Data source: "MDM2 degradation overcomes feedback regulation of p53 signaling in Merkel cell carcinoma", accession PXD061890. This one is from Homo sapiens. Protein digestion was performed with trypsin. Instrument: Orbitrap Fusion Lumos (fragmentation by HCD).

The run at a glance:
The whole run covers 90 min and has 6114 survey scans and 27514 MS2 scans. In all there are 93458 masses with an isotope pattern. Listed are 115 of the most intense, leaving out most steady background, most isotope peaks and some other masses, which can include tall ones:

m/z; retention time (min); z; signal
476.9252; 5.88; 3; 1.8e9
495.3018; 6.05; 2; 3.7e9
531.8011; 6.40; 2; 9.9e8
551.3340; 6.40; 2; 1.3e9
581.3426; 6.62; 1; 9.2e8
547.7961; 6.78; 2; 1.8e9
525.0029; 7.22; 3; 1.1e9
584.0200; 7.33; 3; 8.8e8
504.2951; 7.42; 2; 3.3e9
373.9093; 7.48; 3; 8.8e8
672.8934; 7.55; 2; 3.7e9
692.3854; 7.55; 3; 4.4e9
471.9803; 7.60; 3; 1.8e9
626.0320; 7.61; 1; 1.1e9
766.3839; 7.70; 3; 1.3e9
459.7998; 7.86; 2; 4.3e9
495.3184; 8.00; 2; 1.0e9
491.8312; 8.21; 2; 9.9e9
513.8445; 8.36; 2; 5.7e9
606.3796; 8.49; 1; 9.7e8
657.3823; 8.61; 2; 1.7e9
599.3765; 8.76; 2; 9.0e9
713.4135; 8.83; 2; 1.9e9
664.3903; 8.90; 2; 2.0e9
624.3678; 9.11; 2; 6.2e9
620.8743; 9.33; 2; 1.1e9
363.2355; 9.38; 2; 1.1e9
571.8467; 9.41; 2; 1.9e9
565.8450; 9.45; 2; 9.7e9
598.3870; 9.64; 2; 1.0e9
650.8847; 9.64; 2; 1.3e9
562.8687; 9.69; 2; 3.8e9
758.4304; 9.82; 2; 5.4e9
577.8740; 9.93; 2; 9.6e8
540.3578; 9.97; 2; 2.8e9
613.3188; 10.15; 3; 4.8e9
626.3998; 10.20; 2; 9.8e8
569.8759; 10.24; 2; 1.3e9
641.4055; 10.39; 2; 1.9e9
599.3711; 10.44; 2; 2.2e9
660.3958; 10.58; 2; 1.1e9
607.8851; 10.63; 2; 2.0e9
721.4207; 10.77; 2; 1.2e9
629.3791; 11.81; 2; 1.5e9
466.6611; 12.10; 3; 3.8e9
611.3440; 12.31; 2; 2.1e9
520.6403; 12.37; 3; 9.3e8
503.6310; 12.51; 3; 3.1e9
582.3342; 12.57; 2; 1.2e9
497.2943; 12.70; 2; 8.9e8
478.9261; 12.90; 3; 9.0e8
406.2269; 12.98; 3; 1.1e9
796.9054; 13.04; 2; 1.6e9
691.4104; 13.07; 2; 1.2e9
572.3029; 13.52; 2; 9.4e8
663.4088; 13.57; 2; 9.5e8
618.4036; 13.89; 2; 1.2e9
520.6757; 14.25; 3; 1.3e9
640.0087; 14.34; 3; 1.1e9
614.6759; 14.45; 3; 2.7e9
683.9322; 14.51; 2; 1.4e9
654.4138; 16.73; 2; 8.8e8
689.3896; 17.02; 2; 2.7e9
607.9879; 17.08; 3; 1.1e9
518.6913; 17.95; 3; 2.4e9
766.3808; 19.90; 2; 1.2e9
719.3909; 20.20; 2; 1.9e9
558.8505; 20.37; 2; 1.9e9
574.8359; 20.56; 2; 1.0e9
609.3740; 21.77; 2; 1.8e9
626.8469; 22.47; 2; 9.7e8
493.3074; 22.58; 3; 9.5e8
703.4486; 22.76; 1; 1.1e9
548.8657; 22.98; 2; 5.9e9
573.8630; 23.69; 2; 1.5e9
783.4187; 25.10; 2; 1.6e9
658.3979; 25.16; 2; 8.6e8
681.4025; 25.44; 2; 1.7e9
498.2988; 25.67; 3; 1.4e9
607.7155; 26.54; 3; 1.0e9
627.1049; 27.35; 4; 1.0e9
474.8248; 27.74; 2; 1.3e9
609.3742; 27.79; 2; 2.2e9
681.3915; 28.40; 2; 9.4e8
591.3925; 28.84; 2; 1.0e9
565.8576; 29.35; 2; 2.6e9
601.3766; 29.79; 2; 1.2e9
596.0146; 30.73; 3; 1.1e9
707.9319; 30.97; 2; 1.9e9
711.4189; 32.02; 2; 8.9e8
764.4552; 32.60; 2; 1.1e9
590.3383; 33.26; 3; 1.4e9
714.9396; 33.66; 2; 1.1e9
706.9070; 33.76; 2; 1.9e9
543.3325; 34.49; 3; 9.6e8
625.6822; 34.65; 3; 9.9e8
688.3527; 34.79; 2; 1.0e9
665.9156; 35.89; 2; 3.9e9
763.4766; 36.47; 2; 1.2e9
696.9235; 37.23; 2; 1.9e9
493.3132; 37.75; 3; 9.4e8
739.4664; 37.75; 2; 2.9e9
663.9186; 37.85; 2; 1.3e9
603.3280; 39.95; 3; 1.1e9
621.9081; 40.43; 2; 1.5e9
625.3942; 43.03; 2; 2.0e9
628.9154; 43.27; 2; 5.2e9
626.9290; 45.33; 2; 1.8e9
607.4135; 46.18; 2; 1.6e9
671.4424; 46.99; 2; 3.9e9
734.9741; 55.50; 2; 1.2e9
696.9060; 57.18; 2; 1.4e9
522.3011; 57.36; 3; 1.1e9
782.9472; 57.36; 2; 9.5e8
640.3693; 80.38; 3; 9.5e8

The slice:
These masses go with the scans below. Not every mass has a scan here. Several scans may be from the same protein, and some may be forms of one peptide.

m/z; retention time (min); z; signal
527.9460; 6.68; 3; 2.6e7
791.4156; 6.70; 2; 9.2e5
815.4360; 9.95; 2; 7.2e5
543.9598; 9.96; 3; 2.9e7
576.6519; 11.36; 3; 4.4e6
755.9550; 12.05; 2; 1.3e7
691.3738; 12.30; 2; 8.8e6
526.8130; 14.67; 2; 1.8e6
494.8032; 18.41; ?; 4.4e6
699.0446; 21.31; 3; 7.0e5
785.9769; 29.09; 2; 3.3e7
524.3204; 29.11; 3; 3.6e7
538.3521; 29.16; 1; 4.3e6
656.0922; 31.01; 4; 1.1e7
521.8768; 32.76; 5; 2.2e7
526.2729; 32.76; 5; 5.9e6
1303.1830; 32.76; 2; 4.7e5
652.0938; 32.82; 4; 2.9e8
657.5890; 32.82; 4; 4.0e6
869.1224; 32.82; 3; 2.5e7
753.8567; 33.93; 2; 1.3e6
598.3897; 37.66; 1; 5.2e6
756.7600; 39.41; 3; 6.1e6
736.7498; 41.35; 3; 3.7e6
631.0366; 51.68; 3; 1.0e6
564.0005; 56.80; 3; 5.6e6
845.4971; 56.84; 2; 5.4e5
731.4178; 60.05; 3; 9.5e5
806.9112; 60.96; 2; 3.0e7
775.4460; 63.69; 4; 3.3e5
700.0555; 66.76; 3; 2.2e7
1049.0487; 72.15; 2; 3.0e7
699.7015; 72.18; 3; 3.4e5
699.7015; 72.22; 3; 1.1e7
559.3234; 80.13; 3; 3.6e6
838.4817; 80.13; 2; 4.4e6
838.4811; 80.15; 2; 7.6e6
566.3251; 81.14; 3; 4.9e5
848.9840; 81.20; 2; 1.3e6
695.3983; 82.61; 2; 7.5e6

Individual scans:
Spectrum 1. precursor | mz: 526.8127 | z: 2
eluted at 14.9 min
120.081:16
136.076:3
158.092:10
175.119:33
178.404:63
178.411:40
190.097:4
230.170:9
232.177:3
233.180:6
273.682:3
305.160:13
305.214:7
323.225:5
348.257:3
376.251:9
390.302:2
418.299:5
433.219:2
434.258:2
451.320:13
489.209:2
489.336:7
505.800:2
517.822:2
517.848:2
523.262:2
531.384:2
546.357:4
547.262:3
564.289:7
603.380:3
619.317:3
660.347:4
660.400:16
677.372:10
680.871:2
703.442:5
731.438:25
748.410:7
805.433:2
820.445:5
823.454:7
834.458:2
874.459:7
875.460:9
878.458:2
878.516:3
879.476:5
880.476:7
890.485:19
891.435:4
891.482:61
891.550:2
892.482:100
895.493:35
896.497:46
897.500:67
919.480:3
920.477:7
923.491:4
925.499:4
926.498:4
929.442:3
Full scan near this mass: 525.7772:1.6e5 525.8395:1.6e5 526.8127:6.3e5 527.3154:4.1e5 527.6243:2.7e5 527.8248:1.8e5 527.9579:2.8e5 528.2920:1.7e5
Annotation: 175.12 (y1+), 564.29 (y6+), 677.37 (y7+), 376.25 (b1+), 489.34 (b2+), 546.36 (b3+), 603.38 (b4+), 660.40 (b5+), 731.44 (b6+), 158.09 (y1-NH3+), 305.16 (y2-NH3+), 433.22 (y4-NH3+), 547.26 (y6-NH3+), 660.35 (y7-NH3+), 348.26 (a1+), 703.44 (a6+), 120.08 (imm(F)), 305.21 (cleaved tag)
Assignment: (+304.21)-ALGGGAFR
Confidence: 0.99
From: Trophoblast glycoprotein-like (TPBGL, P0DKB5)

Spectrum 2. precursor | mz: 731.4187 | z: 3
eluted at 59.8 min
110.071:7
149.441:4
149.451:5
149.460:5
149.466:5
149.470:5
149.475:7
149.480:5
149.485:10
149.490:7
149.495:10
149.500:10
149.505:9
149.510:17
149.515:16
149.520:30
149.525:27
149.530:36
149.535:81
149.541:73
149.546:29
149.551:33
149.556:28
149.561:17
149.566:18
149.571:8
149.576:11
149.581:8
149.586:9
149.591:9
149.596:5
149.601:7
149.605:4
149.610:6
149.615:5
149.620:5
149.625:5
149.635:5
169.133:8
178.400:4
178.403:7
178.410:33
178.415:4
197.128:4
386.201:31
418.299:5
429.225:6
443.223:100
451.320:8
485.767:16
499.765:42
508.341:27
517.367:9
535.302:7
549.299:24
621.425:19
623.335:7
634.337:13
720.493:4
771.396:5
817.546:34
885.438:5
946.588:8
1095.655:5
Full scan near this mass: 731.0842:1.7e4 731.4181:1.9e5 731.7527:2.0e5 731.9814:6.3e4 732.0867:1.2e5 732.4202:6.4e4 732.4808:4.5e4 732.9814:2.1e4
Annotation: 451.32 (y1+), 508.34 (y2+), 621.43 (y3+), 720.49 (y4+), 817.55 (y5+), 1095.66 (y7+), 634.34 (b3+), 771.40 (b4+), 386.20 (b4++), 885.44 (b5+), 443.22 (b5++), 499.77 (b6++), 549.30 (b7++), 110.07 (imm(H))
Assignment: (+304.21)-AEEHNIVFMPVIGK(+304.21)
Confidence: 0.99
From: Tuftelin-interacting protein 11 (TFIP11, Q9UBB9)

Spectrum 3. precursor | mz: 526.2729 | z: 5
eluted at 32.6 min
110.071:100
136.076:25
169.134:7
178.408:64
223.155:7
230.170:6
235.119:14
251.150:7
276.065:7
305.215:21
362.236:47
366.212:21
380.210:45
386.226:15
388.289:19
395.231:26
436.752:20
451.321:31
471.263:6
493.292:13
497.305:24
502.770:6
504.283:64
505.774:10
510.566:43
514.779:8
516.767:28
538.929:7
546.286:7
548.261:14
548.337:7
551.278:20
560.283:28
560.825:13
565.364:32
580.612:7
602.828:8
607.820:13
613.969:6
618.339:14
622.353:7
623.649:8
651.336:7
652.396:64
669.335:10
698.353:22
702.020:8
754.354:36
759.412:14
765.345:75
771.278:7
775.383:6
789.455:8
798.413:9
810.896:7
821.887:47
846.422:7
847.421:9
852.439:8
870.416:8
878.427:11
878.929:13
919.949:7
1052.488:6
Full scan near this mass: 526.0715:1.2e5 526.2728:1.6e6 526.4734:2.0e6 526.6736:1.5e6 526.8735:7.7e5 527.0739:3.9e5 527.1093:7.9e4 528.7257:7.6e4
Annotation: 451.32 (y1+), 565.36 (y2+), 652.40 (y3+), 789.46 (y4+), 395.23 (y4++), 493.29 (y6++), 618.34 (y8++), 698.35 (y9++), 798.41 (y11++), 878.43 (y12++), 623.65 (y13+++), 669.34 (y14+++), 362.24 (b1+), 622.35 (b3+), 759.41 (b4+), 380.21 (b4++), 436.75 (b5++), 516.77 (b6++), 560.28 (b7++), 765.35 (b10++), 821.89 (b11++), 870.42 (b12++), 919.95 (b13++), 548.34 (y2-NH3+), 386.23 (y4-H2O++), 551.28 (b7-H2O++), 607.82 (b8-H2O++), 497.31 (a2+), 223.16 (int. HL-CO), 235.12 (int. PH), 251.15 (int. HL), 110.07 (imm(H)), 136.08 (imm(Y)), 305.22 (cleaved tag), 878.93 (y12++ isotope)
Assignment: (+304.21)-GYPHLC(+57.02)SIC(+57.02)DLPVHSNK(+304.21) and a sodium ion in place of a proton (+21.982 Da), position not fixed by the fragments
Confidence: 0.90
From: Matrin-3 (MATR3, P43243)

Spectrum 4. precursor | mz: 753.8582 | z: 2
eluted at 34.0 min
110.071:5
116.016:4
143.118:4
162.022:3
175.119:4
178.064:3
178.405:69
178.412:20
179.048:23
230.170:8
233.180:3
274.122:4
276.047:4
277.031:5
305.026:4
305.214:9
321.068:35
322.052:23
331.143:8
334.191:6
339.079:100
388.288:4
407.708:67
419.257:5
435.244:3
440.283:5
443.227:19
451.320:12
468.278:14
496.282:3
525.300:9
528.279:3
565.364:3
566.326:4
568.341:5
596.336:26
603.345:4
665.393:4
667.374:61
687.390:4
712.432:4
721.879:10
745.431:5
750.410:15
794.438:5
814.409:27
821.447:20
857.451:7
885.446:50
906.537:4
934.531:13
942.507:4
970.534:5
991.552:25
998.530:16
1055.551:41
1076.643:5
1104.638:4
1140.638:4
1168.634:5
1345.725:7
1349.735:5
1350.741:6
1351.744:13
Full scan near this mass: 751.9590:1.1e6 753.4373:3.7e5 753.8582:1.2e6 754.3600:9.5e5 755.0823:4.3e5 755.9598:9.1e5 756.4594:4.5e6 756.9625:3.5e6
Annotation: 179.05 (y1+), 339.08 (y2+), 468.28 (b1+), 525.30 (b2+), 596.34 (b3+), 667.37 (b4+), 814.41 (b5+), 885.45 (b6+), 998.53 (b7+), 1055.55 (b8+), 1168.63 (b9+), 321.07 (y2-H2O+), 750.41 (b5-CH4SO+), 821.45 (b6-CH4SO+), 934.53 (b7-CH4SO+), 991.55 (b8-CH4SO+), 1104.64 (b9-CH4SO+), 440.28 (a1+), 568.34 (a3+), 857.45 (a6+), 970.53 (a7+), 1140.64 (a9+), 274.12 (int. IC(+57.02)), 331.14 (int. GIC(+57.02)), 305.21 (cleaved tag)
Assignment: (+304.21)-YGAAM(+15.99)ALGIC(+57.02)C(+57.02)
Confidence: 0.99
From: 26S proteasome non-ATPase regulatory subunit 1 (PSMD1, Q99460)

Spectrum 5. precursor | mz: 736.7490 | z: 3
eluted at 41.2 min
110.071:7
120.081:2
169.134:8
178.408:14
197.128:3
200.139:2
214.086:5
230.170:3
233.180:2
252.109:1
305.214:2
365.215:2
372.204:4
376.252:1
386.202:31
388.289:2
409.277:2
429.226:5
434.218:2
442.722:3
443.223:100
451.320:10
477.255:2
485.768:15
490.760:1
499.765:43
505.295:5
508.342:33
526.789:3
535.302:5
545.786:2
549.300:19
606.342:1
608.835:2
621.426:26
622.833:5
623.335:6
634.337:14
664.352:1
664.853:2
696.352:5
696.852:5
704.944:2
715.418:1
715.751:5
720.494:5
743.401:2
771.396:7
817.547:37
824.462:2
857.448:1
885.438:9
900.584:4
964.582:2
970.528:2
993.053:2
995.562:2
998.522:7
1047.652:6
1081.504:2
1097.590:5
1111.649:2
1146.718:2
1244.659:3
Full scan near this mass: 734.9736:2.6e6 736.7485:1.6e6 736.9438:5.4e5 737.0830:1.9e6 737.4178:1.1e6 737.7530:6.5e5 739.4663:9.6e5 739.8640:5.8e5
Compared with scan 2, this peptide measures about 15.99 Da heavier. Recurring here: that scan's b5++, b6++, b7++, y1+, y2+, y3+, y4+ and y5+. Shifted by that mass: that scan's y7+ to 1111.65.
Annotation: 451.32 (y1+), 508.34 (y2+), 621.43 (y3+), 720.49 (y4+), 817.55 (y5+), 409.28 (y5++), 964.58 (y6+), 1111.65 (y7+), 376.25 (b1+), 505.30 (b2+), 634.34 (b3+), 771.40 (b4+), 386.20 (b4++), 885.44 (b5+), 443.22 (b5++), 998.52 (b6+), 499.77 (b6++), 1097.59 (b7+), 549.30 (b7++), 1244.66 (b8+), 622.83 (b8++), 696.35 (b9++), 900.58 (y6-CH4SO+), 1047.65 (y7-CH4SO+), 1146.72 (y8-CH4SO+), 434.22 (b5-H2O++), 490.76 (b6-H2O++), 606.34 (a3+), 743.40 (a4+), 857.45 (a5+), 970.53 (a6+), 715.42 (parent-CH4SO+++), 169.13 (int. PV-CO), 197.13 (int. PV), 252.11 (int. HN), 110.07 (imm(H)), 120.08 (imm(F)), 305.21 (cleaved tag), 623.34 (b8++ isotope), 696.85 (b9++ isotope)
Assignment: (+304.21)-AEEHNIVFM(+15.99)PVIGK(+304.21)
Confidence: 0.99
From: Tuftelin-interacting protein 11 (TFIP11, Q9UBB9)

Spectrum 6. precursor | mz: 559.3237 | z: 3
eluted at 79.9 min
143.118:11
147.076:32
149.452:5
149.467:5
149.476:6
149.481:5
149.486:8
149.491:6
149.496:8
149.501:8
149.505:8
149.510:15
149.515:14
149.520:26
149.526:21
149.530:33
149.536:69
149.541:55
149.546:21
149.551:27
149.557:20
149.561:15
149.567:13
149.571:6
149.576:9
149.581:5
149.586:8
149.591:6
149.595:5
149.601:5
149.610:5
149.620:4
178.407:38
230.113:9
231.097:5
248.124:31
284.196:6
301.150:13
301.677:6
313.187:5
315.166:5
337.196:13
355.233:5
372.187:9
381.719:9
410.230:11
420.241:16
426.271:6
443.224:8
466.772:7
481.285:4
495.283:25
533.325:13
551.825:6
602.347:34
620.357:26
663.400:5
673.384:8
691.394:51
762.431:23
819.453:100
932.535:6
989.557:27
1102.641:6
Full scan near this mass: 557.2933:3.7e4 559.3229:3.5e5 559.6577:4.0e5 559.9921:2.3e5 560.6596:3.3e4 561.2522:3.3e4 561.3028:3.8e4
Annotation: 147.08 (y1+), 248.12 (y2+), 420.24 (b1+), 533.33 (b2+), 620.36 (b3+), 691.39 (b4+), 762.43 (b5+), 819.45 (b6+), 932.54 (b7+), 989.56 (b8+), 1102.64 (b9+), 230.11 (y2-H2O+), 231.10 (y2-NH3+), 301.15 (y3-H2O+), 372.19 (y4-H2O+), 443.22 (y5-H2O+), 602.35 (b3-H2O+), 673.38 (b4-H2O+), 663.40 (a4+), 284.20 (int. IGL), 313.19 (int. AAGI), 315.17 (int. AAAT), 355.23 (int. GLLA)
Assignment: (+304.21)-DLSAAGIGLLAAATQ
Confidence: 0.99
From: Matrin-3 (MATR3, P43243)

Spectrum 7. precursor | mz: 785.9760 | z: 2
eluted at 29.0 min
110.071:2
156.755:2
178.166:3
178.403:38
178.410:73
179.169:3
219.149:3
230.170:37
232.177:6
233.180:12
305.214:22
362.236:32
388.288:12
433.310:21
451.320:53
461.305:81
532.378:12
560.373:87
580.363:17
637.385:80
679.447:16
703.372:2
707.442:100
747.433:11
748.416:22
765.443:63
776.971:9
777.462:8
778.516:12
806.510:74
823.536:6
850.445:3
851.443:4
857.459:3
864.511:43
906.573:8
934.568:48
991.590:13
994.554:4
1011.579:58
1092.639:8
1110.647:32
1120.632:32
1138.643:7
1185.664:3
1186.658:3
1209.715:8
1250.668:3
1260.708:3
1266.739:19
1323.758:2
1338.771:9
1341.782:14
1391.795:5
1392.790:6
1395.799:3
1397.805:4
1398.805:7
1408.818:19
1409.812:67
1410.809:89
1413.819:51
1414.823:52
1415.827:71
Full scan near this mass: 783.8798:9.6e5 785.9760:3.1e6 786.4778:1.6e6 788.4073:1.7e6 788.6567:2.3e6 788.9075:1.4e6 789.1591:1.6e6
Annotation: 451.32 (y1+), 580.36 (y2+), 637.39 (y3+), 765.44 (y4+), 864.51 (y5+), 1011.58 (y6+), 1110.65 (y7+), 1209.72 (y8+), 362.24 (b1+), 461.31 (b2+), 560.37 (b3+), 707.44 (b4+), 806.51 (b5+), 934.57 (b6+), 991.59 (b7+), 1120.63 (b8+), 747.43 (y4-H2O+), 748.42 (y4-NH3+), 994.55 (y6-NH3+), 1092.64 (y7-H2O+), 433.31 (a2+), 532.38 (a3+), 679.45 (a4+), 778.52 (a5+), 906.57 (a6+), 776.97 (parent-H2O++), 777.46 (parent-NH3++), 305.21 (cleaved tag)
Assignment: (+304.21)-GVVFVQGEK(+304.21)
Confidence: 0.99
From: Tuftelin-interacting protein 11 (TFIP11, Q9UBB9)

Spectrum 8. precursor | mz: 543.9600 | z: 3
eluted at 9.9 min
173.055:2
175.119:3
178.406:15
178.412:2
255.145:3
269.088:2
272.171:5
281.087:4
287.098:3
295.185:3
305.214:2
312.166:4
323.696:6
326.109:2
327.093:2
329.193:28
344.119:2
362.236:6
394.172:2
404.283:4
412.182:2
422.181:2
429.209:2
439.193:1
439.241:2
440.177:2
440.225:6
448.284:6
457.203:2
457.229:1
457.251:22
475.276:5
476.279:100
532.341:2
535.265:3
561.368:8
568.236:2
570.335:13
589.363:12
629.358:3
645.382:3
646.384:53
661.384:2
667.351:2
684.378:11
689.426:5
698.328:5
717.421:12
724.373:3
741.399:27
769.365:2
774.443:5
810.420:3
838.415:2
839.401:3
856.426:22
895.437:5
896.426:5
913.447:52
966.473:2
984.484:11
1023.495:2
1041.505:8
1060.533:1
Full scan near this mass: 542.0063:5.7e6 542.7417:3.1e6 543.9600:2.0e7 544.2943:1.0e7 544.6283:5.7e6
Annotation: 175.12 (y1+), 272.17 (y2+), 329.19 (y3+), 457.25 (y4+), 570.34 (y5+), 684.38 (y6+), 741.40 (y7+), 856.43 (y8+), 913.45 (y9+), 457.23 (y9++), 984.48 (y10+), 1041.51 (y11+), 362.24 (b1+), 476.28 (b2+), 589.36 (b3+), 646.38 (b4+), 717.42 (b5+), 774.44 (b6+), 1060.53 (b9+), 255.15 (y2-NH3+), 312.17 (y3-NH3+), 439.24 (y4-H2O+), 440.23 (y4-NH3+), 667.35 (y6-NH3+), 724.37 (y7-NH3+), 839.40 (y8-NH3+), 896.43 (y9-NH3+), 629.36 (b4-NH3+), 448.28 (a2+), 561.37 (a3+), 689.43 (a5+), 173.06 (int. GN(+0.98)), 287.10 (int. N(+0.98)GN), 344.12 (int. GN(+0.98)GN), 305.21 (cleaved tag)
Assignment: (+304.21)-GNLGAGN(+0.98)GNLQGPR
Confidence: 0.99
From: Matrin-3 (MATR3, P43243)

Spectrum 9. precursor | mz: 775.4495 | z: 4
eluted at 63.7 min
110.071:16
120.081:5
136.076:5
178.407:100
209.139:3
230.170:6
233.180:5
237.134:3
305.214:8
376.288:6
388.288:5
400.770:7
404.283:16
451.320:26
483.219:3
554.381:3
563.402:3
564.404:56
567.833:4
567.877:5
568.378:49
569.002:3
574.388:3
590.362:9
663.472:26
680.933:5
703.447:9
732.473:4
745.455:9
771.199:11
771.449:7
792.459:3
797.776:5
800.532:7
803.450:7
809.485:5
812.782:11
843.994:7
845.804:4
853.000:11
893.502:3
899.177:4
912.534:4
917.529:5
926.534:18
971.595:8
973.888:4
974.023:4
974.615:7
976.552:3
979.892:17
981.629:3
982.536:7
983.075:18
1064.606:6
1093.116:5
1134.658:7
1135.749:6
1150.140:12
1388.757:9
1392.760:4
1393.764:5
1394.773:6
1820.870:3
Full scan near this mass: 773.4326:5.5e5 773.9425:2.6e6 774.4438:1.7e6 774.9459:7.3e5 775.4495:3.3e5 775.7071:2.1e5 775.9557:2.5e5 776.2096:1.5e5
Annotation: 451.32 (y1+), 564.40 (y2+), 663.47 (y3+), 800.53 (y4+), 400.77 (y4++), 971.60 (y6+), 1134.66 (y7+), 567.83 (y7++), 982.54 (y15++), 899.18 (y18+++), 404.28 (b1+), 590.36 (b2+), 703.45 (b3+), 1135.75 (b4+), 568.38 (b4++), 680.93 (b7++), 745.46 (b8++), 809.49 (b9++), 853.00 (b10++), 926.53 (b11++), 983.08 (b12++), 1064.61 (b13++), 1093.12 (b14++), 1150.14 (b15++), 812.78 (b16+++), 845.80 (b17+++), 974.02 (y15-NH3++), 843.99 (b10-H2O++), 917.53 (b11-H2O++), 376.29 (a1+), 771.20 (parent-NH3++++), 209.14 (int. HV-CO), 237.13 (int. HV), 483.22 (int. PGAEQ), 732.47 (int. WIK(+304.21)), 110.07 (imm(H)), 120.08 (imm(F)), 136.08 (imm(Y)), 305.21 (cleaved tag), 771.45 (parent-NH3++++ isotope)
Assignment: (+304.21)-VWIK(+304.21)PGAEQSFLYGNHVLK(+304.21)
Confidence: 0.90
From: 60S ribosome subunit biogenesis protein NIP7 homolog (NIP7, Q9Y221)

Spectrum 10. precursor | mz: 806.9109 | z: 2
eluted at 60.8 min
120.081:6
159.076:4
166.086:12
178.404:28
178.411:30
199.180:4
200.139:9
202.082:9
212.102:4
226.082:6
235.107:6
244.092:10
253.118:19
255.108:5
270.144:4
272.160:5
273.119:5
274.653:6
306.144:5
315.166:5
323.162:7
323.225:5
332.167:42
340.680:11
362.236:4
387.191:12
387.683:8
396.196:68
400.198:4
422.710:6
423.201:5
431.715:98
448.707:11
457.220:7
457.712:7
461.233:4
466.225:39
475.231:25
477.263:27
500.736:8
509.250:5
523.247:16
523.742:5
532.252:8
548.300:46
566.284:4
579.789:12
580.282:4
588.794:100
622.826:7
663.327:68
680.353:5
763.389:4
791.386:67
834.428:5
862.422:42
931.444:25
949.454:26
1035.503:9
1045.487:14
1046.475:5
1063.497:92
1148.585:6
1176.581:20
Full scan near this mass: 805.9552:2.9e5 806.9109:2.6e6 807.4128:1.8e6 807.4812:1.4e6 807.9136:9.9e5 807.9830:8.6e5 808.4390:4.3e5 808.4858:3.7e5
Annotation: 166.09 (y1+), 253.12 (y2+), 362.24 (b1+), 477.26 (b2+), 548.30 (b3+), 663.33 (b4+), 791.39 (b5+), 862.42 (b6+), 949.45 (b7+), 1063.50 (b8+), 1176.58 (b9+), 235.11 (y2-H2O+), 306.14 (y3-H2O+), 931.44 (b7-H2O+), 1045.49 (b8-H2O+), 1046.48 (b8-NH3+), 763.39 (a5+), 834.43 (a6+), 1035.50 (a8+), 1148.59 (a9+), 159.08 (int. AS), 202.08 (int. SN), 244.09 (int. DQ), 255.11 (int. ASN-H2O), 272.16 (int. LAS), 273.12 (int. ASN), 315.17 (int. SNI), 120.08 (imm(F))
Assignment: (+304.21)-GDADQASNILASF
Confidence: 0.99
From: Matrin-3 (MATR3, P43243)

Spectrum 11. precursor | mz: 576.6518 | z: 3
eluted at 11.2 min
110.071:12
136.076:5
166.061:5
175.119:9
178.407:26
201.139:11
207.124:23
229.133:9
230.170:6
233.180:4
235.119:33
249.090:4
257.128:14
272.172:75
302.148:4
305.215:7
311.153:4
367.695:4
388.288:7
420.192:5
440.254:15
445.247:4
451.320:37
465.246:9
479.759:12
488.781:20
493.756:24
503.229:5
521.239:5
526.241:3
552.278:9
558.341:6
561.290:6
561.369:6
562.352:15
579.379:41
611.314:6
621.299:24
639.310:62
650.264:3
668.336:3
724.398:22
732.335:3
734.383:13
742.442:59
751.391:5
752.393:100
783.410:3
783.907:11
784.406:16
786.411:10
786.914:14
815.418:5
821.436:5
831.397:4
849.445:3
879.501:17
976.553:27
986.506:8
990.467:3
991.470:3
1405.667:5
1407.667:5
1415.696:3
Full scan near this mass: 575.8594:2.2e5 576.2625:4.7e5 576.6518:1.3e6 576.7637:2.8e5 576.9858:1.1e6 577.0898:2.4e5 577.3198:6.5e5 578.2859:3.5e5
Annotation: 451.32 (y1+), 579.38 (y2+), 742.44 (y3+), 879.50 (y4+), 440.25 (y4++), 976.55 (y5+), 488.78 (y5++), 465.25 (b1+), 552.28 (b2+), 639.31 (b3+), 752.39 (b4+), 849.45 (b5+), 986.51 (b6+), 493.76 (b6++), 561.37 (y2-H2O+), 562.35 (y2-NH3+), 621.30 (b3-H2O+), 734.38 (b4-H2O+), 611.31 (a3+), 724.40 (a4+), 207.12 (int. PH-CO), 235.12 (int. PH), 526.24 (int. PHYQ), 110.07 (imm(H)), 136.08 (imm(Y)), 305.22 (cleaved tag)
Assignment: (+304.21)-C(+57.02)SSLPHYQK(+304.21)
Confidence: 0.99
From: Matrin-3 (MATR3, P43243)

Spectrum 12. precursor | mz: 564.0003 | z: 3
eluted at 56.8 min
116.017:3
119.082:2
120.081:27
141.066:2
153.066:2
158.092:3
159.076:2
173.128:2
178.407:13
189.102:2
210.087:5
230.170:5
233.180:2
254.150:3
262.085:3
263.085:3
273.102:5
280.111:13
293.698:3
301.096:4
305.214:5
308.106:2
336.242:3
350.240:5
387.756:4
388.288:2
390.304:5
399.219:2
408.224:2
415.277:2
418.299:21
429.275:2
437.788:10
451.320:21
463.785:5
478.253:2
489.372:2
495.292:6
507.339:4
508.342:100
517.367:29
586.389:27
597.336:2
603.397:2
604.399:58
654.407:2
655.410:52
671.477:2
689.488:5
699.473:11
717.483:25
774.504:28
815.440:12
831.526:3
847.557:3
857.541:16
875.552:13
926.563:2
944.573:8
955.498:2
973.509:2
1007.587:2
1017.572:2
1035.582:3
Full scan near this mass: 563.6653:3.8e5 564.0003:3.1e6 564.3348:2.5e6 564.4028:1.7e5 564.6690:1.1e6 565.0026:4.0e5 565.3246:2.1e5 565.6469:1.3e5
Annotation: 451.32 (y1+), 508.34 (y2+), 655.41 (y3+), 815.44 (y4+), 408.22 (y4++), 973.51 (y6+), 418.30 (b1+), 517.37 (b2+), 604.40 (b3+), 717.48 (b4+), 774.50 (b5+), 875.55 (b6+), 1035.58 (b7+), 955.50 (y6-H2O+), 478.25 (y6-H2O++), 586.39 (b3-H2O+), 699.47 (b4-H2O+), 857.54 (b6-H2O+), 1017.57 (b7-H2O+), 390.30 (a1+), 489.37 (a2+), 689.49 (a4+), 847.56 (a6+), 1007.59 (a7+), 141.07 (int. GT-H2O), 159.08 (int. GT), 262.09 (int. TC(+57.02)), 280.11 (int. C(+57.02)F-CO), 308.11 (int. C(+57.02)F), 120.08 (imm(F)), 305.21 (cleaved tag)
Assignment: (+304.21)-LVSLGTC(+57.02)FGK(+304.21)
Confidence: 0.99
From: 60S ribosome subunit biogenesis protein NIP7 homolog (NIP7, Q9Y221)

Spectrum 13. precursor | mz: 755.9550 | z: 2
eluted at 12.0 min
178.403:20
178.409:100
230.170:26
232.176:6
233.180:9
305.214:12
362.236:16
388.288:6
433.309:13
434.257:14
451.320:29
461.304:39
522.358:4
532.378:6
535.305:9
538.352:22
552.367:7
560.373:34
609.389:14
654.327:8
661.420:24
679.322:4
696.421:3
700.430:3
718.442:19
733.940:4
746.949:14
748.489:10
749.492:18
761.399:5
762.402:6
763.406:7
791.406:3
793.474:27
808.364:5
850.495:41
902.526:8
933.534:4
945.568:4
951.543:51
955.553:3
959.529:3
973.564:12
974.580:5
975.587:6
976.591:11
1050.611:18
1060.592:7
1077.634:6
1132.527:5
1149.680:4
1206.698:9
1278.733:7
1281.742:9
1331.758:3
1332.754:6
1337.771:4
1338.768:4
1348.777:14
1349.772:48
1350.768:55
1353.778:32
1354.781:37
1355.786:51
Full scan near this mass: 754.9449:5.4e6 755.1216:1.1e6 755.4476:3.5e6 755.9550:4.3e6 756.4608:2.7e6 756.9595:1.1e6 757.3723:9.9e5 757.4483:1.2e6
Annotation: 451.32 (y1+), 538.35 (y2+), 609.39 (y3+), 696.42 (y4+), 793.47 (y5+), 850.50 (y6+), 951.54 (y7+), 1050.61 (y8+), 1149.68 (y9+), 362.24 (b1+), 461.30 (b2+), 560.37 (b3+), 661.42 (b4+), 718.44 (b5+), 902.53 (b7+), 973.56 (b8+), 1060.59 (b9+), 933.53 (y7-H2O+), 700.43 (b5-H2O+), 955.55 (b8-H2O+), 433.31 (a2+), 532.38 (a3+), 945.57 (a8+), 746.95 (parent-H2O++), 305.21 (cleaved tag)
Assignment: (+304.21)-GVVTGPSASK(+304.21)
Confidence: 0.99
From: BRO1 domain-containing protein BROX (BROX, Q5VW32)

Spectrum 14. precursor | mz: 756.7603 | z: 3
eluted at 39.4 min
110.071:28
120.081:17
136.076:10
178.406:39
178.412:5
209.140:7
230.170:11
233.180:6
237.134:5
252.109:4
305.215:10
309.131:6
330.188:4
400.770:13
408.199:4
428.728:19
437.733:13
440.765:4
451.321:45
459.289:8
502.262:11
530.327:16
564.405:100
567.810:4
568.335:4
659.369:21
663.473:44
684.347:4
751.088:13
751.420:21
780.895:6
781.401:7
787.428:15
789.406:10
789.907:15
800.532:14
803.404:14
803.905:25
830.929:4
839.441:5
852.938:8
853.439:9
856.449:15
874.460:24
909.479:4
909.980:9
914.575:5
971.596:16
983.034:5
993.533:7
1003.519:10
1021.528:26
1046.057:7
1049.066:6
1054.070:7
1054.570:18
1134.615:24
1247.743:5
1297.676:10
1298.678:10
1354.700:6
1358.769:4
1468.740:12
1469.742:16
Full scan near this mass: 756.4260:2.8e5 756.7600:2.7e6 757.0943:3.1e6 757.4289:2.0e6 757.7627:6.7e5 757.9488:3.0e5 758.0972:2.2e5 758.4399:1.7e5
Relative to scan 9, the neutral mass is about 830.51 Da lighter. Shared peaks include scan 9's y1+, y2+, y3+, y4+, y4++ and y6+.
Annotation: 451.32 (y1+), 564.41 (y2+), 663.47 (y3+), 800.53 (y4+), 400.77 (y4++), 914.58 (y5+), 971.60 (y6+), 1247.74 (y8+), 459.29 (b2+), 530.33 (b3+), 659.37 (b4+), 787.43 (b5+), 874.46 (b6+), 1021.53 (b7+), 1134.62 (b8+), 1297.68 (b9+), 1354.70 (b10+), 1468.74 (b11+), 803.40 (b12++), 852.94 (b13++), 909.48 (b14++), 856.45 (b6-H2O+), 1003.52 (b7-H2O+), 993.53 (a7+), 751.09 (parent-NH3+++), 209.14 (int. HV-CO), 237.13 (int. HV), 252.11 (int. NH), 309.13 (int. GNH), 408.20 (int. GNHV), 110.07 (imm(H)), 120.08 (imm(F)), 136.08 (imm(Y)), 305.22 (cleaved tag), 751.42 (parent-NH3+++ isotope), 803.91 (b12++ isotope), 853.44 (b13++ isotope), 909.98 (b14++ isotope), 1298.68 (b9+ isotope), 1469.74 (b11+ isotope)
Assignment: (+304.21)-PGAEQSFLYGNHVLK(+304.21)
Confidence: 0.99
From: 60S ribosome subunit biogenesis protein NIP7 homolog (NIP7, Q9Y221)

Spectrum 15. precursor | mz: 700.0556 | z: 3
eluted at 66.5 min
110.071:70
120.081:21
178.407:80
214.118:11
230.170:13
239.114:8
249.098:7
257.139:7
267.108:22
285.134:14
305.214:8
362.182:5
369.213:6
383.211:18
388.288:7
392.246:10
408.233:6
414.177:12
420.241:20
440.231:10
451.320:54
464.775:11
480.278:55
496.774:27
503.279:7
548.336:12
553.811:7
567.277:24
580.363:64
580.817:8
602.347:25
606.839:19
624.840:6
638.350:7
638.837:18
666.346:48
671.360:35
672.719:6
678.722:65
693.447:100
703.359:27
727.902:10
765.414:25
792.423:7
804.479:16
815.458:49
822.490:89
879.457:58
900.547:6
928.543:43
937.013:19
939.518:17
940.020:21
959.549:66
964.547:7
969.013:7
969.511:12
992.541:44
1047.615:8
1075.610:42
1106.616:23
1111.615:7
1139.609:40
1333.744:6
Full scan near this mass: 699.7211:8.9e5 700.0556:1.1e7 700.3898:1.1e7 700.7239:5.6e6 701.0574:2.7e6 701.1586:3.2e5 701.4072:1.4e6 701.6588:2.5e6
Annotation: 451.32 (y1+), 580.36 (y2+), 693.45 (y3+), 822.49 (y4+), 959.55 (y5+), 480.28 (y5++), 1106.62 (y6+), 553.81 (y6++), 1333.74 (y8+), 420.24 (b1+), 567.28 (b2+), 666.35 (b3+), 765.41 (b4+), 879.46 (b5+), 992.54 (b6+), 1139.61 (b7+), 638.84 (b8++), 703.36 (b9++), 804.48 (y4-H2O+), 503.28 (b2-CH4SO+), 602.35 (b3-CH4SO+), 815.46 (b5-CH4SO+), 928.54 (b6-CH4SO+), 1075.61 (b7-CH4SO+), 392.25 (a1+), 638.35 (a3+), 964.55 (a6+), 1111.62 (a7+), 678.72 (parent-CH4SO+++), 214.12 (int. VN), 239.11 (int. HE-CO), 249.10 (int. HE-H2O), 257.14 (int. FH-CO), 267.11 (int. HE), 285.13 (int. FH), 414.18 (int. FHE), 110.07 (imm(H)), 120.08 (imm(F)), 305.21 (cleaved tag)
Assignment: (+304.21)-DM(+15.99)VVNLFHELEK(+304.21)
Confidence: 0.99
From: Tuftelin-interacting protein 11 (TFIP11, Q9UBB9)

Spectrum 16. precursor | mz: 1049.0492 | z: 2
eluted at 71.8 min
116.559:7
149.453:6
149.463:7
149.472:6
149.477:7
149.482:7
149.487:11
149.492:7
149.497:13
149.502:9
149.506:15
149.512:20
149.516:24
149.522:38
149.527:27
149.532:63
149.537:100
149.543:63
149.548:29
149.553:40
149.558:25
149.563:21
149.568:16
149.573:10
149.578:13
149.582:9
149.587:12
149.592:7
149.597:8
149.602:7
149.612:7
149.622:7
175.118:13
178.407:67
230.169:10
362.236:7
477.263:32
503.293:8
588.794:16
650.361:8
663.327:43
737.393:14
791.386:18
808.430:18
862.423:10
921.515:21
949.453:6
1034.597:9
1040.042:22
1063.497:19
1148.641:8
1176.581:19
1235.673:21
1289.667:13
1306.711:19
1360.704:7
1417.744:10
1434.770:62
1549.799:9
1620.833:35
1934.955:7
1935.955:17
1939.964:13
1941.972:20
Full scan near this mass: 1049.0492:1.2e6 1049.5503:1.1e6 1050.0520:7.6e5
Relative to scan 10, this peptide measures about 484.28 Da heavier. The peaks in common include that scan's b1+, b2+, b4+, b5+, b6+, b7+, b8+ and b9+. Shifted by that mass: scan 10's y1+ to 650.36 (y6+ here), y2+ to 737.39 (y7+ here).
Annotation: 175.12 (y1+), 503.29 (y5+), 650.36 (y6+), 737.39 (y7+), 808.43 (y8+), 921.52 (y9+), 1034.60 (y10+), 1148.64 (y11+), 1235.67 (y12+), 1306.71 (y13+), 1434.77 (y14+), 1549.80 (y15+), 1620.83 (y16+), 362.24 (b1+), 477.26 (b2+), 663.33 (b4+), 791.39 (b5+), 862.42 (b6+), 949.45 (b7+), 1063.50 (b8+), 1176.58 (b9+), 1289.67 (b10+), 1360.70 (b11+), 1417.74 (y14-NH3+), 1040.04 (parent-H2O++)
Assignment: (+304.21)-GDADQASNILASFGLSAR
Confidence: 0.99
From: Matrin-3 (MATR3, P43243)

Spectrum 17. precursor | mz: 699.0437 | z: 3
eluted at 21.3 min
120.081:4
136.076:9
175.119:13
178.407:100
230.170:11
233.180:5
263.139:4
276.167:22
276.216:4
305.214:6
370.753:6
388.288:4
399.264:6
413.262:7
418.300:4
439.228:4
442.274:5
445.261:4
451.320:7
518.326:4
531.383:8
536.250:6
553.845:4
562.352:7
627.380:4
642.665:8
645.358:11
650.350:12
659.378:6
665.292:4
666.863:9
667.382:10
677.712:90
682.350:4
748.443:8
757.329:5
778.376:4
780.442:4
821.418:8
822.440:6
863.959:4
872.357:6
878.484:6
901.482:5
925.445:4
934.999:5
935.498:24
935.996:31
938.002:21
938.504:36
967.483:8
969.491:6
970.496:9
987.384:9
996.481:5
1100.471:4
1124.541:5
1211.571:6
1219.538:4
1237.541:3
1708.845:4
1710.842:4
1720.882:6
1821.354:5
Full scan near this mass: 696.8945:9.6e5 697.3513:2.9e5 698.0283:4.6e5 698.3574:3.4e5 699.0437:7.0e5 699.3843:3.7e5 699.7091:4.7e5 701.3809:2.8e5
Annotation: 175.12 (y1+), 276.17 (y2+), 536.25 (y4+), 665.29 (y5+), 778.38 (y6+), 925.45 (y7+), 996.48 (y8+), 1124.54 (y9+), 1211.57 (y10+), 822.44 (y11++), 659.38 (b6++), 780.44 (b8++), 901.48 (b10-H2O++), 677.71 (parent-CH4SO+++), 120.08 (imm(F)), 305.21 (cleaved tag)
Assignment: (+304.21)-M(+15.99)K(+304.21)SQAFIEMETR
Confidence: 0.90
From: Matrin-3 (MATR3, P43243)

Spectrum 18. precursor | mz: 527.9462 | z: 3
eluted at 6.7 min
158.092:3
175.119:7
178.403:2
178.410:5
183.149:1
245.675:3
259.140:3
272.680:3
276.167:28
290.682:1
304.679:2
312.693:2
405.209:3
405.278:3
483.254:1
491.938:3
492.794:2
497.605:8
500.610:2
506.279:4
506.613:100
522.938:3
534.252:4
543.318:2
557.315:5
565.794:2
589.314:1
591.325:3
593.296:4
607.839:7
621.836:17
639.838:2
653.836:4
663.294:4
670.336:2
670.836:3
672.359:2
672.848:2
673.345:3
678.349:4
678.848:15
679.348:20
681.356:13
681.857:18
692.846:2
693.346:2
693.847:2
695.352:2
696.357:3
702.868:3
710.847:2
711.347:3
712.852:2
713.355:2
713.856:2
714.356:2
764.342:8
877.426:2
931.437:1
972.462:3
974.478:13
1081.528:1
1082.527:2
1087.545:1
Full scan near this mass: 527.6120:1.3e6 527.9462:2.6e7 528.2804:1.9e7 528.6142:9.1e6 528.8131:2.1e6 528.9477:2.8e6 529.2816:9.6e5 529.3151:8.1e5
Annotation: 175.12 (y1+), 276.17 (y2+), 405.21 (y3+), 534.25 (y4+), 663.29 (y5+), 764.34 (y6+), 877.43 (y7+), 974.48 (y8+), 565.79 (y9++), 304.68 (b2++), 589.31 (b7++), 653.84 (b8++), 158.09 (y1-NH3+), 259.14 (y2-NH3+), 591.33 (b2-NH3+), 695.35 (b9-H2O++), 506.61 (parent-CH4SO+++)
Assignment: (+304.21)-M(+15.99)RPLTEEETR
Confidence: 0.99
From: 60S ribosome subunit biogenesis protein NIP7 homolog (NIP7, Q9Y221)

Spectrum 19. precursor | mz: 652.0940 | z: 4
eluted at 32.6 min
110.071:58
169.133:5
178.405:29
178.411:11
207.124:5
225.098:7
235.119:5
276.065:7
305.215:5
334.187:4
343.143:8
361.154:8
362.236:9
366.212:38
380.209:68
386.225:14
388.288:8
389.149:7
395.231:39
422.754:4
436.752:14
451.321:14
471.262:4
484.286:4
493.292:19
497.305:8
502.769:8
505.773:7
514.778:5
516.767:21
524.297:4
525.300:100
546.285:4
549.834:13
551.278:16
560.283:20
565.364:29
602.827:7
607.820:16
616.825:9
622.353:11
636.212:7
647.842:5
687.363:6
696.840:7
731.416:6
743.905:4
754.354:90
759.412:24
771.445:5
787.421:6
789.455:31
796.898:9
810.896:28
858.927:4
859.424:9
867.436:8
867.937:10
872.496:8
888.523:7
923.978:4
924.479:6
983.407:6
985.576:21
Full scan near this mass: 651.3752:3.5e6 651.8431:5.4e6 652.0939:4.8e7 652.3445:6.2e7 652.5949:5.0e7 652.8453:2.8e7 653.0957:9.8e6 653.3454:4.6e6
Compared with scan 3, the neutral mass is about 21.98 Da lighter. Shared peaks include that scan's b5++, b6++, b7++, y1+, y2+, y4+, y4++ and y6++. Moved by the same mass, divided by the ion's charge: that scan's b10++ to 754.35, b11++ to 810.90, b12++ to 859.42, y9++ to 687.36, y11++ to 787.42.
Annotation: 451.32 (y1+), 565.36 (y2+), 789.46 (y4+), 395.23 (y4++), 888.52 (y5+), 985.58 (y6+), 493.29 (y6++), 549.83 (y7++), 687.36 (y9++), 743.91 (y10++), 787.42 (y11++), 867.44 (y12++), 923.98 (y13++), 362.24 (b1+), 525.30 (b2+), 622.35 (b3+), 759.41 (b4+), 380.21 (b4++), 872.50 (b5+), 436.75 (b5++), 516.77 (b6++), 560.28 (b7++), 616.83 (b8++), 696.84 (b9++), 754.35 (b10++), 810.90 (b11++), 859.42 (b12++), 771.45 (y4-H2O+), 386.23 (y4-H2O++), 484.29 (y6-H2O++), 858.93 (y12-NH3++), 551.28 (b7-H2O++), 607.82 (b8-H2O++), 497.31 (a2+), 731.42 (a4+), 647.84 (parent-NH3++++), 207.12 (int. PH-CO), 225.10 (int. HS), 235.12 (int. PH), 276.07 (int. C(+57.02)D), 334.19 (int. PVH), 343.14 (int. LC(+57.02)S-H2O), 361.15 (int. LC(+57.02)S), 389.15 (int. IC(+57.02)D), 110.07 (imm(H)), 305.22 (cleaved tag), 867.94 (y12++ isotope), 924.48 (y13++ isotope)
Assignment: (+304.21)-GYPHLC(+57.02)SIC(+57.02)DLPVHSNK(+304.21)
Confidence: 0.99
From: Matrin-3 (MATR3, P43243)

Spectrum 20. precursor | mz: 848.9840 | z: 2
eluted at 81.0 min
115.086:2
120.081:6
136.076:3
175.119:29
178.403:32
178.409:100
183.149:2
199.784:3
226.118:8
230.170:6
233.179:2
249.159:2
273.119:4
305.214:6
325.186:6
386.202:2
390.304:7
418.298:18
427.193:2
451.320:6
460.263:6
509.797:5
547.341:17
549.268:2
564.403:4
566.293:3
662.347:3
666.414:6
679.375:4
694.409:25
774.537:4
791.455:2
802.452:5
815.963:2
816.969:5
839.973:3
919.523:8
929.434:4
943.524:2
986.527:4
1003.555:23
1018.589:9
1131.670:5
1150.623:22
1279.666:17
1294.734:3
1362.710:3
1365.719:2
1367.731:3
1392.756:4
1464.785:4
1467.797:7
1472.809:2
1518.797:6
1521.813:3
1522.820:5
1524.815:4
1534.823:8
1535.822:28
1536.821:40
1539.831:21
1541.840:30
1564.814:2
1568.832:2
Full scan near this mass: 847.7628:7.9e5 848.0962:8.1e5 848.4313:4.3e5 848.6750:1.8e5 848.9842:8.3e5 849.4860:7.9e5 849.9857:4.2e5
Annotation: 175.12 (y1+), 566.29 (y4+), 679.38 (y5+), 1003.56 (y8+), 1150.62 (y9+), 1279.67 (y10+), 418.30 (b1+), 547.34 (b2+), 694.41 (b3+), 791.46 (b4+), 919.52 (b5+), 1018.59 (b6+), 1131.67 (b7+), 1294.73 (b8+), 273.12 (y2-NH3+), 386.20 (y3-NH3+), 549.27 (y4-NH3+), 662.35 (y5-NH3+), 986.53 (y8-NH3+), 390.30 (a1+), 666.41 (a3+), 839.97 (parent-H2O++), 325.19 (int. PQV), 120.08 (imm(F)), 136.08 (imm(Y)), 305.21 (cleaved tag)
Assignment: (+304.21)-LEFPQVLYLDR
Confidence: 0.99
From: Ubiquitin carboxyl-terminal hydrolase 25 (USP25, Q9UHP3)

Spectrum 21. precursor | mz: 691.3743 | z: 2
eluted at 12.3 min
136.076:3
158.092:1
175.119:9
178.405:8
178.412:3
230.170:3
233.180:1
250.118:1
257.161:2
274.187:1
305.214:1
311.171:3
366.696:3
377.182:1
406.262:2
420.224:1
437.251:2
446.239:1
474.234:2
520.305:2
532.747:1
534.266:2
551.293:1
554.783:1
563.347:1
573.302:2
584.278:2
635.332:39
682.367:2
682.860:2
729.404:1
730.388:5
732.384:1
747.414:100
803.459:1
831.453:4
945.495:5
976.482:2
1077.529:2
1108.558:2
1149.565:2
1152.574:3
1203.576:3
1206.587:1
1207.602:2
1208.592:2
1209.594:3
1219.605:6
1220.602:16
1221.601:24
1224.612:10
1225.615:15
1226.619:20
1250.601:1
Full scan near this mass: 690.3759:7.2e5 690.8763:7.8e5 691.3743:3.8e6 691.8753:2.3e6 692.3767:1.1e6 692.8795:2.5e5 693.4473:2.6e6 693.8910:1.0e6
Annotation: 175.12 (y1+), 274.19 (y2+), 437.25 (y3+), 551.29 (y4+), 747.41 (y6+), 976.48 (y8+), 406.26 (b1+), 520.31 (b2+), 635.33 (b3+), 732.38 (b4+), 831.45 (b5+), 945.50 (b6+), 1108.56 (b7+), 158.09 (y1-NH3+), 257.16 (y2-NH3+), 420.22 (y3-NH3+), 534.27 (y4-NH3+), 730.39 (y6-NH3+), 803.46 (a5+), 682.37 (parent-H2O++), 682.86 (parent-NH3++), 311.17 (int. PVN), 377.18 (int. VNY), 474.23 (int. PVNY), 573.30 (int. PVNYV), 136.08 (imm(Y)), 305.21 (cleaved tag)
Assignment: (+304.21)-TNDPVNYVR
Confidence: 0.99
From: 26S proteasome non-ATPase regulatory subunit 1 (PSMD1, Q99460)

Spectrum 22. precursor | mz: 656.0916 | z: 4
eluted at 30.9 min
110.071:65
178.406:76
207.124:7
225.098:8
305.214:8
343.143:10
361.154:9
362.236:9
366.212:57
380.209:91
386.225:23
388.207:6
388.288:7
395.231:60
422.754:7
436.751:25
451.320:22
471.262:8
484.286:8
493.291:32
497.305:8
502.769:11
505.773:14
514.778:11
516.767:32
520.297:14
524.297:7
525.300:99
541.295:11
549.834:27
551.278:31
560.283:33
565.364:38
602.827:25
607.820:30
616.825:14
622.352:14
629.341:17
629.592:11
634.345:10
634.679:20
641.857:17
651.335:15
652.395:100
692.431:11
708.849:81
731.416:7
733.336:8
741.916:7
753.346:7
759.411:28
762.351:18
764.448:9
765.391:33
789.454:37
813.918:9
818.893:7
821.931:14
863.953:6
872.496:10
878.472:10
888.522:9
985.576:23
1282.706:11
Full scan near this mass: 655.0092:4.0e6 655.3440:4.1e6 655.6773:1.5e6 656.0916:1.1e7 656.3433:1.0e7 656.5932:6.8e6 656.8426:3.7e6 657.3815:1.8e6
Annotation: no ion series assigned
Assignment: none found

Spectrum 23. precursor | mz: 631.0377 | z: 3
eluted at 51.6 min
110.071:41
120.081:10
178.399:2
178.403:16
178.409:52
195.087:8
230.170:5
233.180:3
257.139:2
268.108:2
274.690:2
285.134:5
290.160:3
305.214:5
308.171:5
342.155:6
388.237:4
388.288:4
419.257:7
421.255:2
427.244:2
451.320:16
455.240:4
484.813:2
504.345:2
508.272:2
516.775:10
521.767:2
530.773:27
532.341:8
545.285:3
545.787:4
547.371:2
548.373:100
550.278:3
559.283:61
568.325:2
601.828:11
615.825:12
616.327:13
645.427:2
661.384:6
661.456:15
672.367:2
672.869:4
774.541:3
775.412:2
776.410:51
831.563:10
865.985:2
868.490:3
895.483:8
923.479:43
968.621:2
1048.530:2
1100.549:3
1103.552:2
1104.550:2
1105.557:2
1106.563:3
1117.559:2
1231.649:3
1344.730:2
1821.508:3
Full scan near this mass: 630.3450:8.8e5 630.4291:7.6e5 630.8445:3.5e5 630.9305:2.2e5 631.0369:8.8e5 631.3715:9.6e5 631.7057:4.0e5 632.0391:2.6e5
Annotation: 451.32 (y1+), 548.37 (y2+), 274.69 (y2++), 661.46 (y3+), 774.54 (y4+), 831.56 (y5+), 968.62 (y6+), 484.81 (y6++), 419.26 (b1+), 532.34 (b2+), 661.38 (b3+), 776.41 (b4+), 923.48 (b5+), 530.77 (b6++), 1117.56 (b7+), 559.28 (b7++), 615.83 (b8++), 672.37 (b9++), 521.77 (b6-H2O++), 550.28 (b7-H2O++), 504.35 (a2+), 895.48 (a5+), 195.09 (int. HG), 257.14 (int. FH-CO), 285.13 (int. FH), 308.17 (int. HGL), 342.16 (int. FHG), 421.26 (int. HGLL), 455.24 (int. FHGL), 110.07 (imm(H)), 120.08 (imm(F)), 305.21 (cleaved tag), 616.33 (b8++ isotope), 672.87 (b9++ isotope)
Assignment: (+304.21)-NIEDFHGLLPK(+304.21)
Confidence: 0.99
From: Matrin-3 (MATR3, P43243)

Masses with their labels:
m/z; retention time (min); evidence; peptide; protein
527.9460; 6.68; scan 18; (+304.21)-M(+15.99)RPLTEEETR; NIP7
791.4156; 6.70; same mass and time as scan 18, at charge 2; (+304.21)-M(+15.99)RPLTEEETR; NIP7
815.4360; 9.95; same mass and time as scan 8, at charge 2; (+304.21)-GNLGAGN(+0.98)GNLQGPR; MATR3
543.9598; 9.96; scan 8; (+304.21)-GNLGAGN(+0.98)GNLQGPR; MATR3
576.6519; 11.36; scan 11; (+304.21)-C(+57.02)SSLPHYQK(+304.21); MATR3
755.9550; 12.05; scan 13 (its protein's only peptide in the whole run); (+304.21)-GVVTGPSASK(+304.21); BROX (rests on one peptide)
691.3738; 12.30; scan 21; (+304.21)-TNDPVNYVR; PSMD1
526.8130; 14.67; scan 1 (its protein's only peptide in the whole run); (+304.21)-ALGGGAFR; TPBGL (rests on one peptide)
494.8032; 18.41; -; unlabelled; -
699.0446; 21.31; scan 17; (+304.21)-M(+15.99)K(+304.21)SQAFIEMETR; MATR3
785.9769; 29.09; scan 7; (+304.21)-GVVFVQGEK(+304.21); TFIP11
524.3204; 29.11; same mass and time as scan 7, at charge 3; (+304.21)-GVVFVQGEK(+304.21); TFIP11
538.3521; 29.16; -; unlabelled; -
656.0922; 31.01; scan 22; unlabelled; -
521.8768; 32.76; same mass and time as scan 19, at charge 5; (+304.21)-GYPHLC(+57.02)SIC(+57.02)DLPVHSNK(+304.21); MATR3
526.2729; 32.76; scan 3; (+304.21)-GYPHLC(+57.02)SIC(+57.02)DLPVHSNK(+304.21) with a sodium ion in place of a proton (+21.982 Da); the site is not settled; MATR3
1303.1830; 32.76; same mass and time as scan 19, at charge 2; (+304.21)-GYPHLC(+57.02)SIC(+57.02)DLPVHSNK(+304.21); MATR3
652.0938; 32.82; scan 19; (+304.21)-GYPHLC(+57.02)SIC(+57.02)DLPVHSNK(+304.21); MATR3
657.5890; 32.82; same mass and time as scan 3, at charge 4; (+304.21)-GYPHLC(+57.02)SIC(+57.02)DLPVHSNK(+304.21) plus a sodium ion in place of a proton (+21.982 Da), site not determined; MATR3
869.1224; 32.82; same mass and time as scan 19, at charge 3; (+304.21)-GYPHLC(+57.02)SIC(+57.02)DLPVHSNK(+304.21); MATR3
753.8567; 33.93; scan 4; (+304.21)-YGAAM(+15.99)ALGIC(+57.02)C(+57.02); PSMD1
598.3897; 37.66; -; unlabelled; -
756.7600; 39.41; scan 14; (+304.21)-PGAEQSFLYGNHVLK(+304.21); NIP7
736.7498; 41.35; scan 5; (+304.21)-AEEHNIVFM(+15.99)PVIGK(+304.21); TFIP11
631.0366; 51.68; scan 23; (+304.21)-NIEDFHGLLPK(+304.21); MATR3
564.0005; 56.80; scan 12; (+304.21)-LVSLGTC(+57.02)FGK(+304.21); NIP7
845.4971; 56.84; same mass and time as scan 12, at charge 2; (+304.21)-LVSLGTC(+57.02)FGK(+304.21); NIP7
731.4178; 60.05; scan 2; (+304.21)-AEEHNIVFMPVIGK(+304.21); TFIP11
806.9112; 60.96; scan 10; (+304.21)-GDADQASNILASF; MATR3
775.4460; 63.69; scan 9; (+304.21)-VWIK(+304.21)PGAEQSFLYGNHVLK(+304.21); NIP7
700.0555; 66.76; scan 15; (+304.21)-DM(+15.99)VVNLFHELEK(+304.21); TFIP11
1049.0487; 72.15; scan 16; (+304.21)-GDADQASNILASFGLSAR; MATR3
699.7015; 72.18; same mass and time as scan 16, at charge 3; (+304.21)-GDADQASNILASFGLSAR; MATR3
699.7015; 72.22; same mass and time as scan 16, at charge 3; (+304.21)-GDADQASNILASFGLSAR; MATR3
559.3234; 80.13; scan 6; (+304.21)-DLSAAGIGLLAAATQ; MATR3
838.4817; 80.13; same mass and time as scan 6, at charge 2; (+304.21)-DLSAAGIGLLAAATQ; MATR3
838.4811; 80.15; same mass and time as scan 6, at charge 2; (+304.21)-DLSAAGIGLLAAATQ; MATR3
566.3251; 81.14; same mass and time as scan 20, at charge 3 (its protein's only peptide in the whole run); (+304.21)-LEFPQVLYLDR; USP25 (rests on one peptide)
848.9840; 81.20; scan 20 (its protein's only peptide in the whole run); (+304.21)-LEFPQVLYLDR; USP25 (rests on one peptide)
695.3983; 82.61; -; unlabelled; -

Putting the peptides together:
- Scans 2, 5, 7 and 15: 3 peptides of Tuftelin-interacting protein 11 (TFIP11, Q9UBB9). These scans cover residues 347-358, 781-794 and 814-822 of its 837 residues.
- Scans 3, 6, 8, 10, 11, 16, 17, 19 and 23: 8 peptides of Matrin-3 (MATR3, P43243). These scans cover residues 20-34, 103-120, 277-304, 374-387, 531-542 and 821-829 of its 847 residues.
- Scans 4 and 21: 2 peptides of 26S proteasome non-ATPase regulatory subunit 1 (PSMD1, Q99460). These scans cover residues 650-660 and 676-684 of its 953 residues.
- Scans 9, 12, 14 and 18: 4 peptides of 60S ribosome subunit biogenesis protein NIP7 homolog (NIP7, Q9Y221). These scans cover residues 1-10, 63-72 and 97-115 of its 180 residues.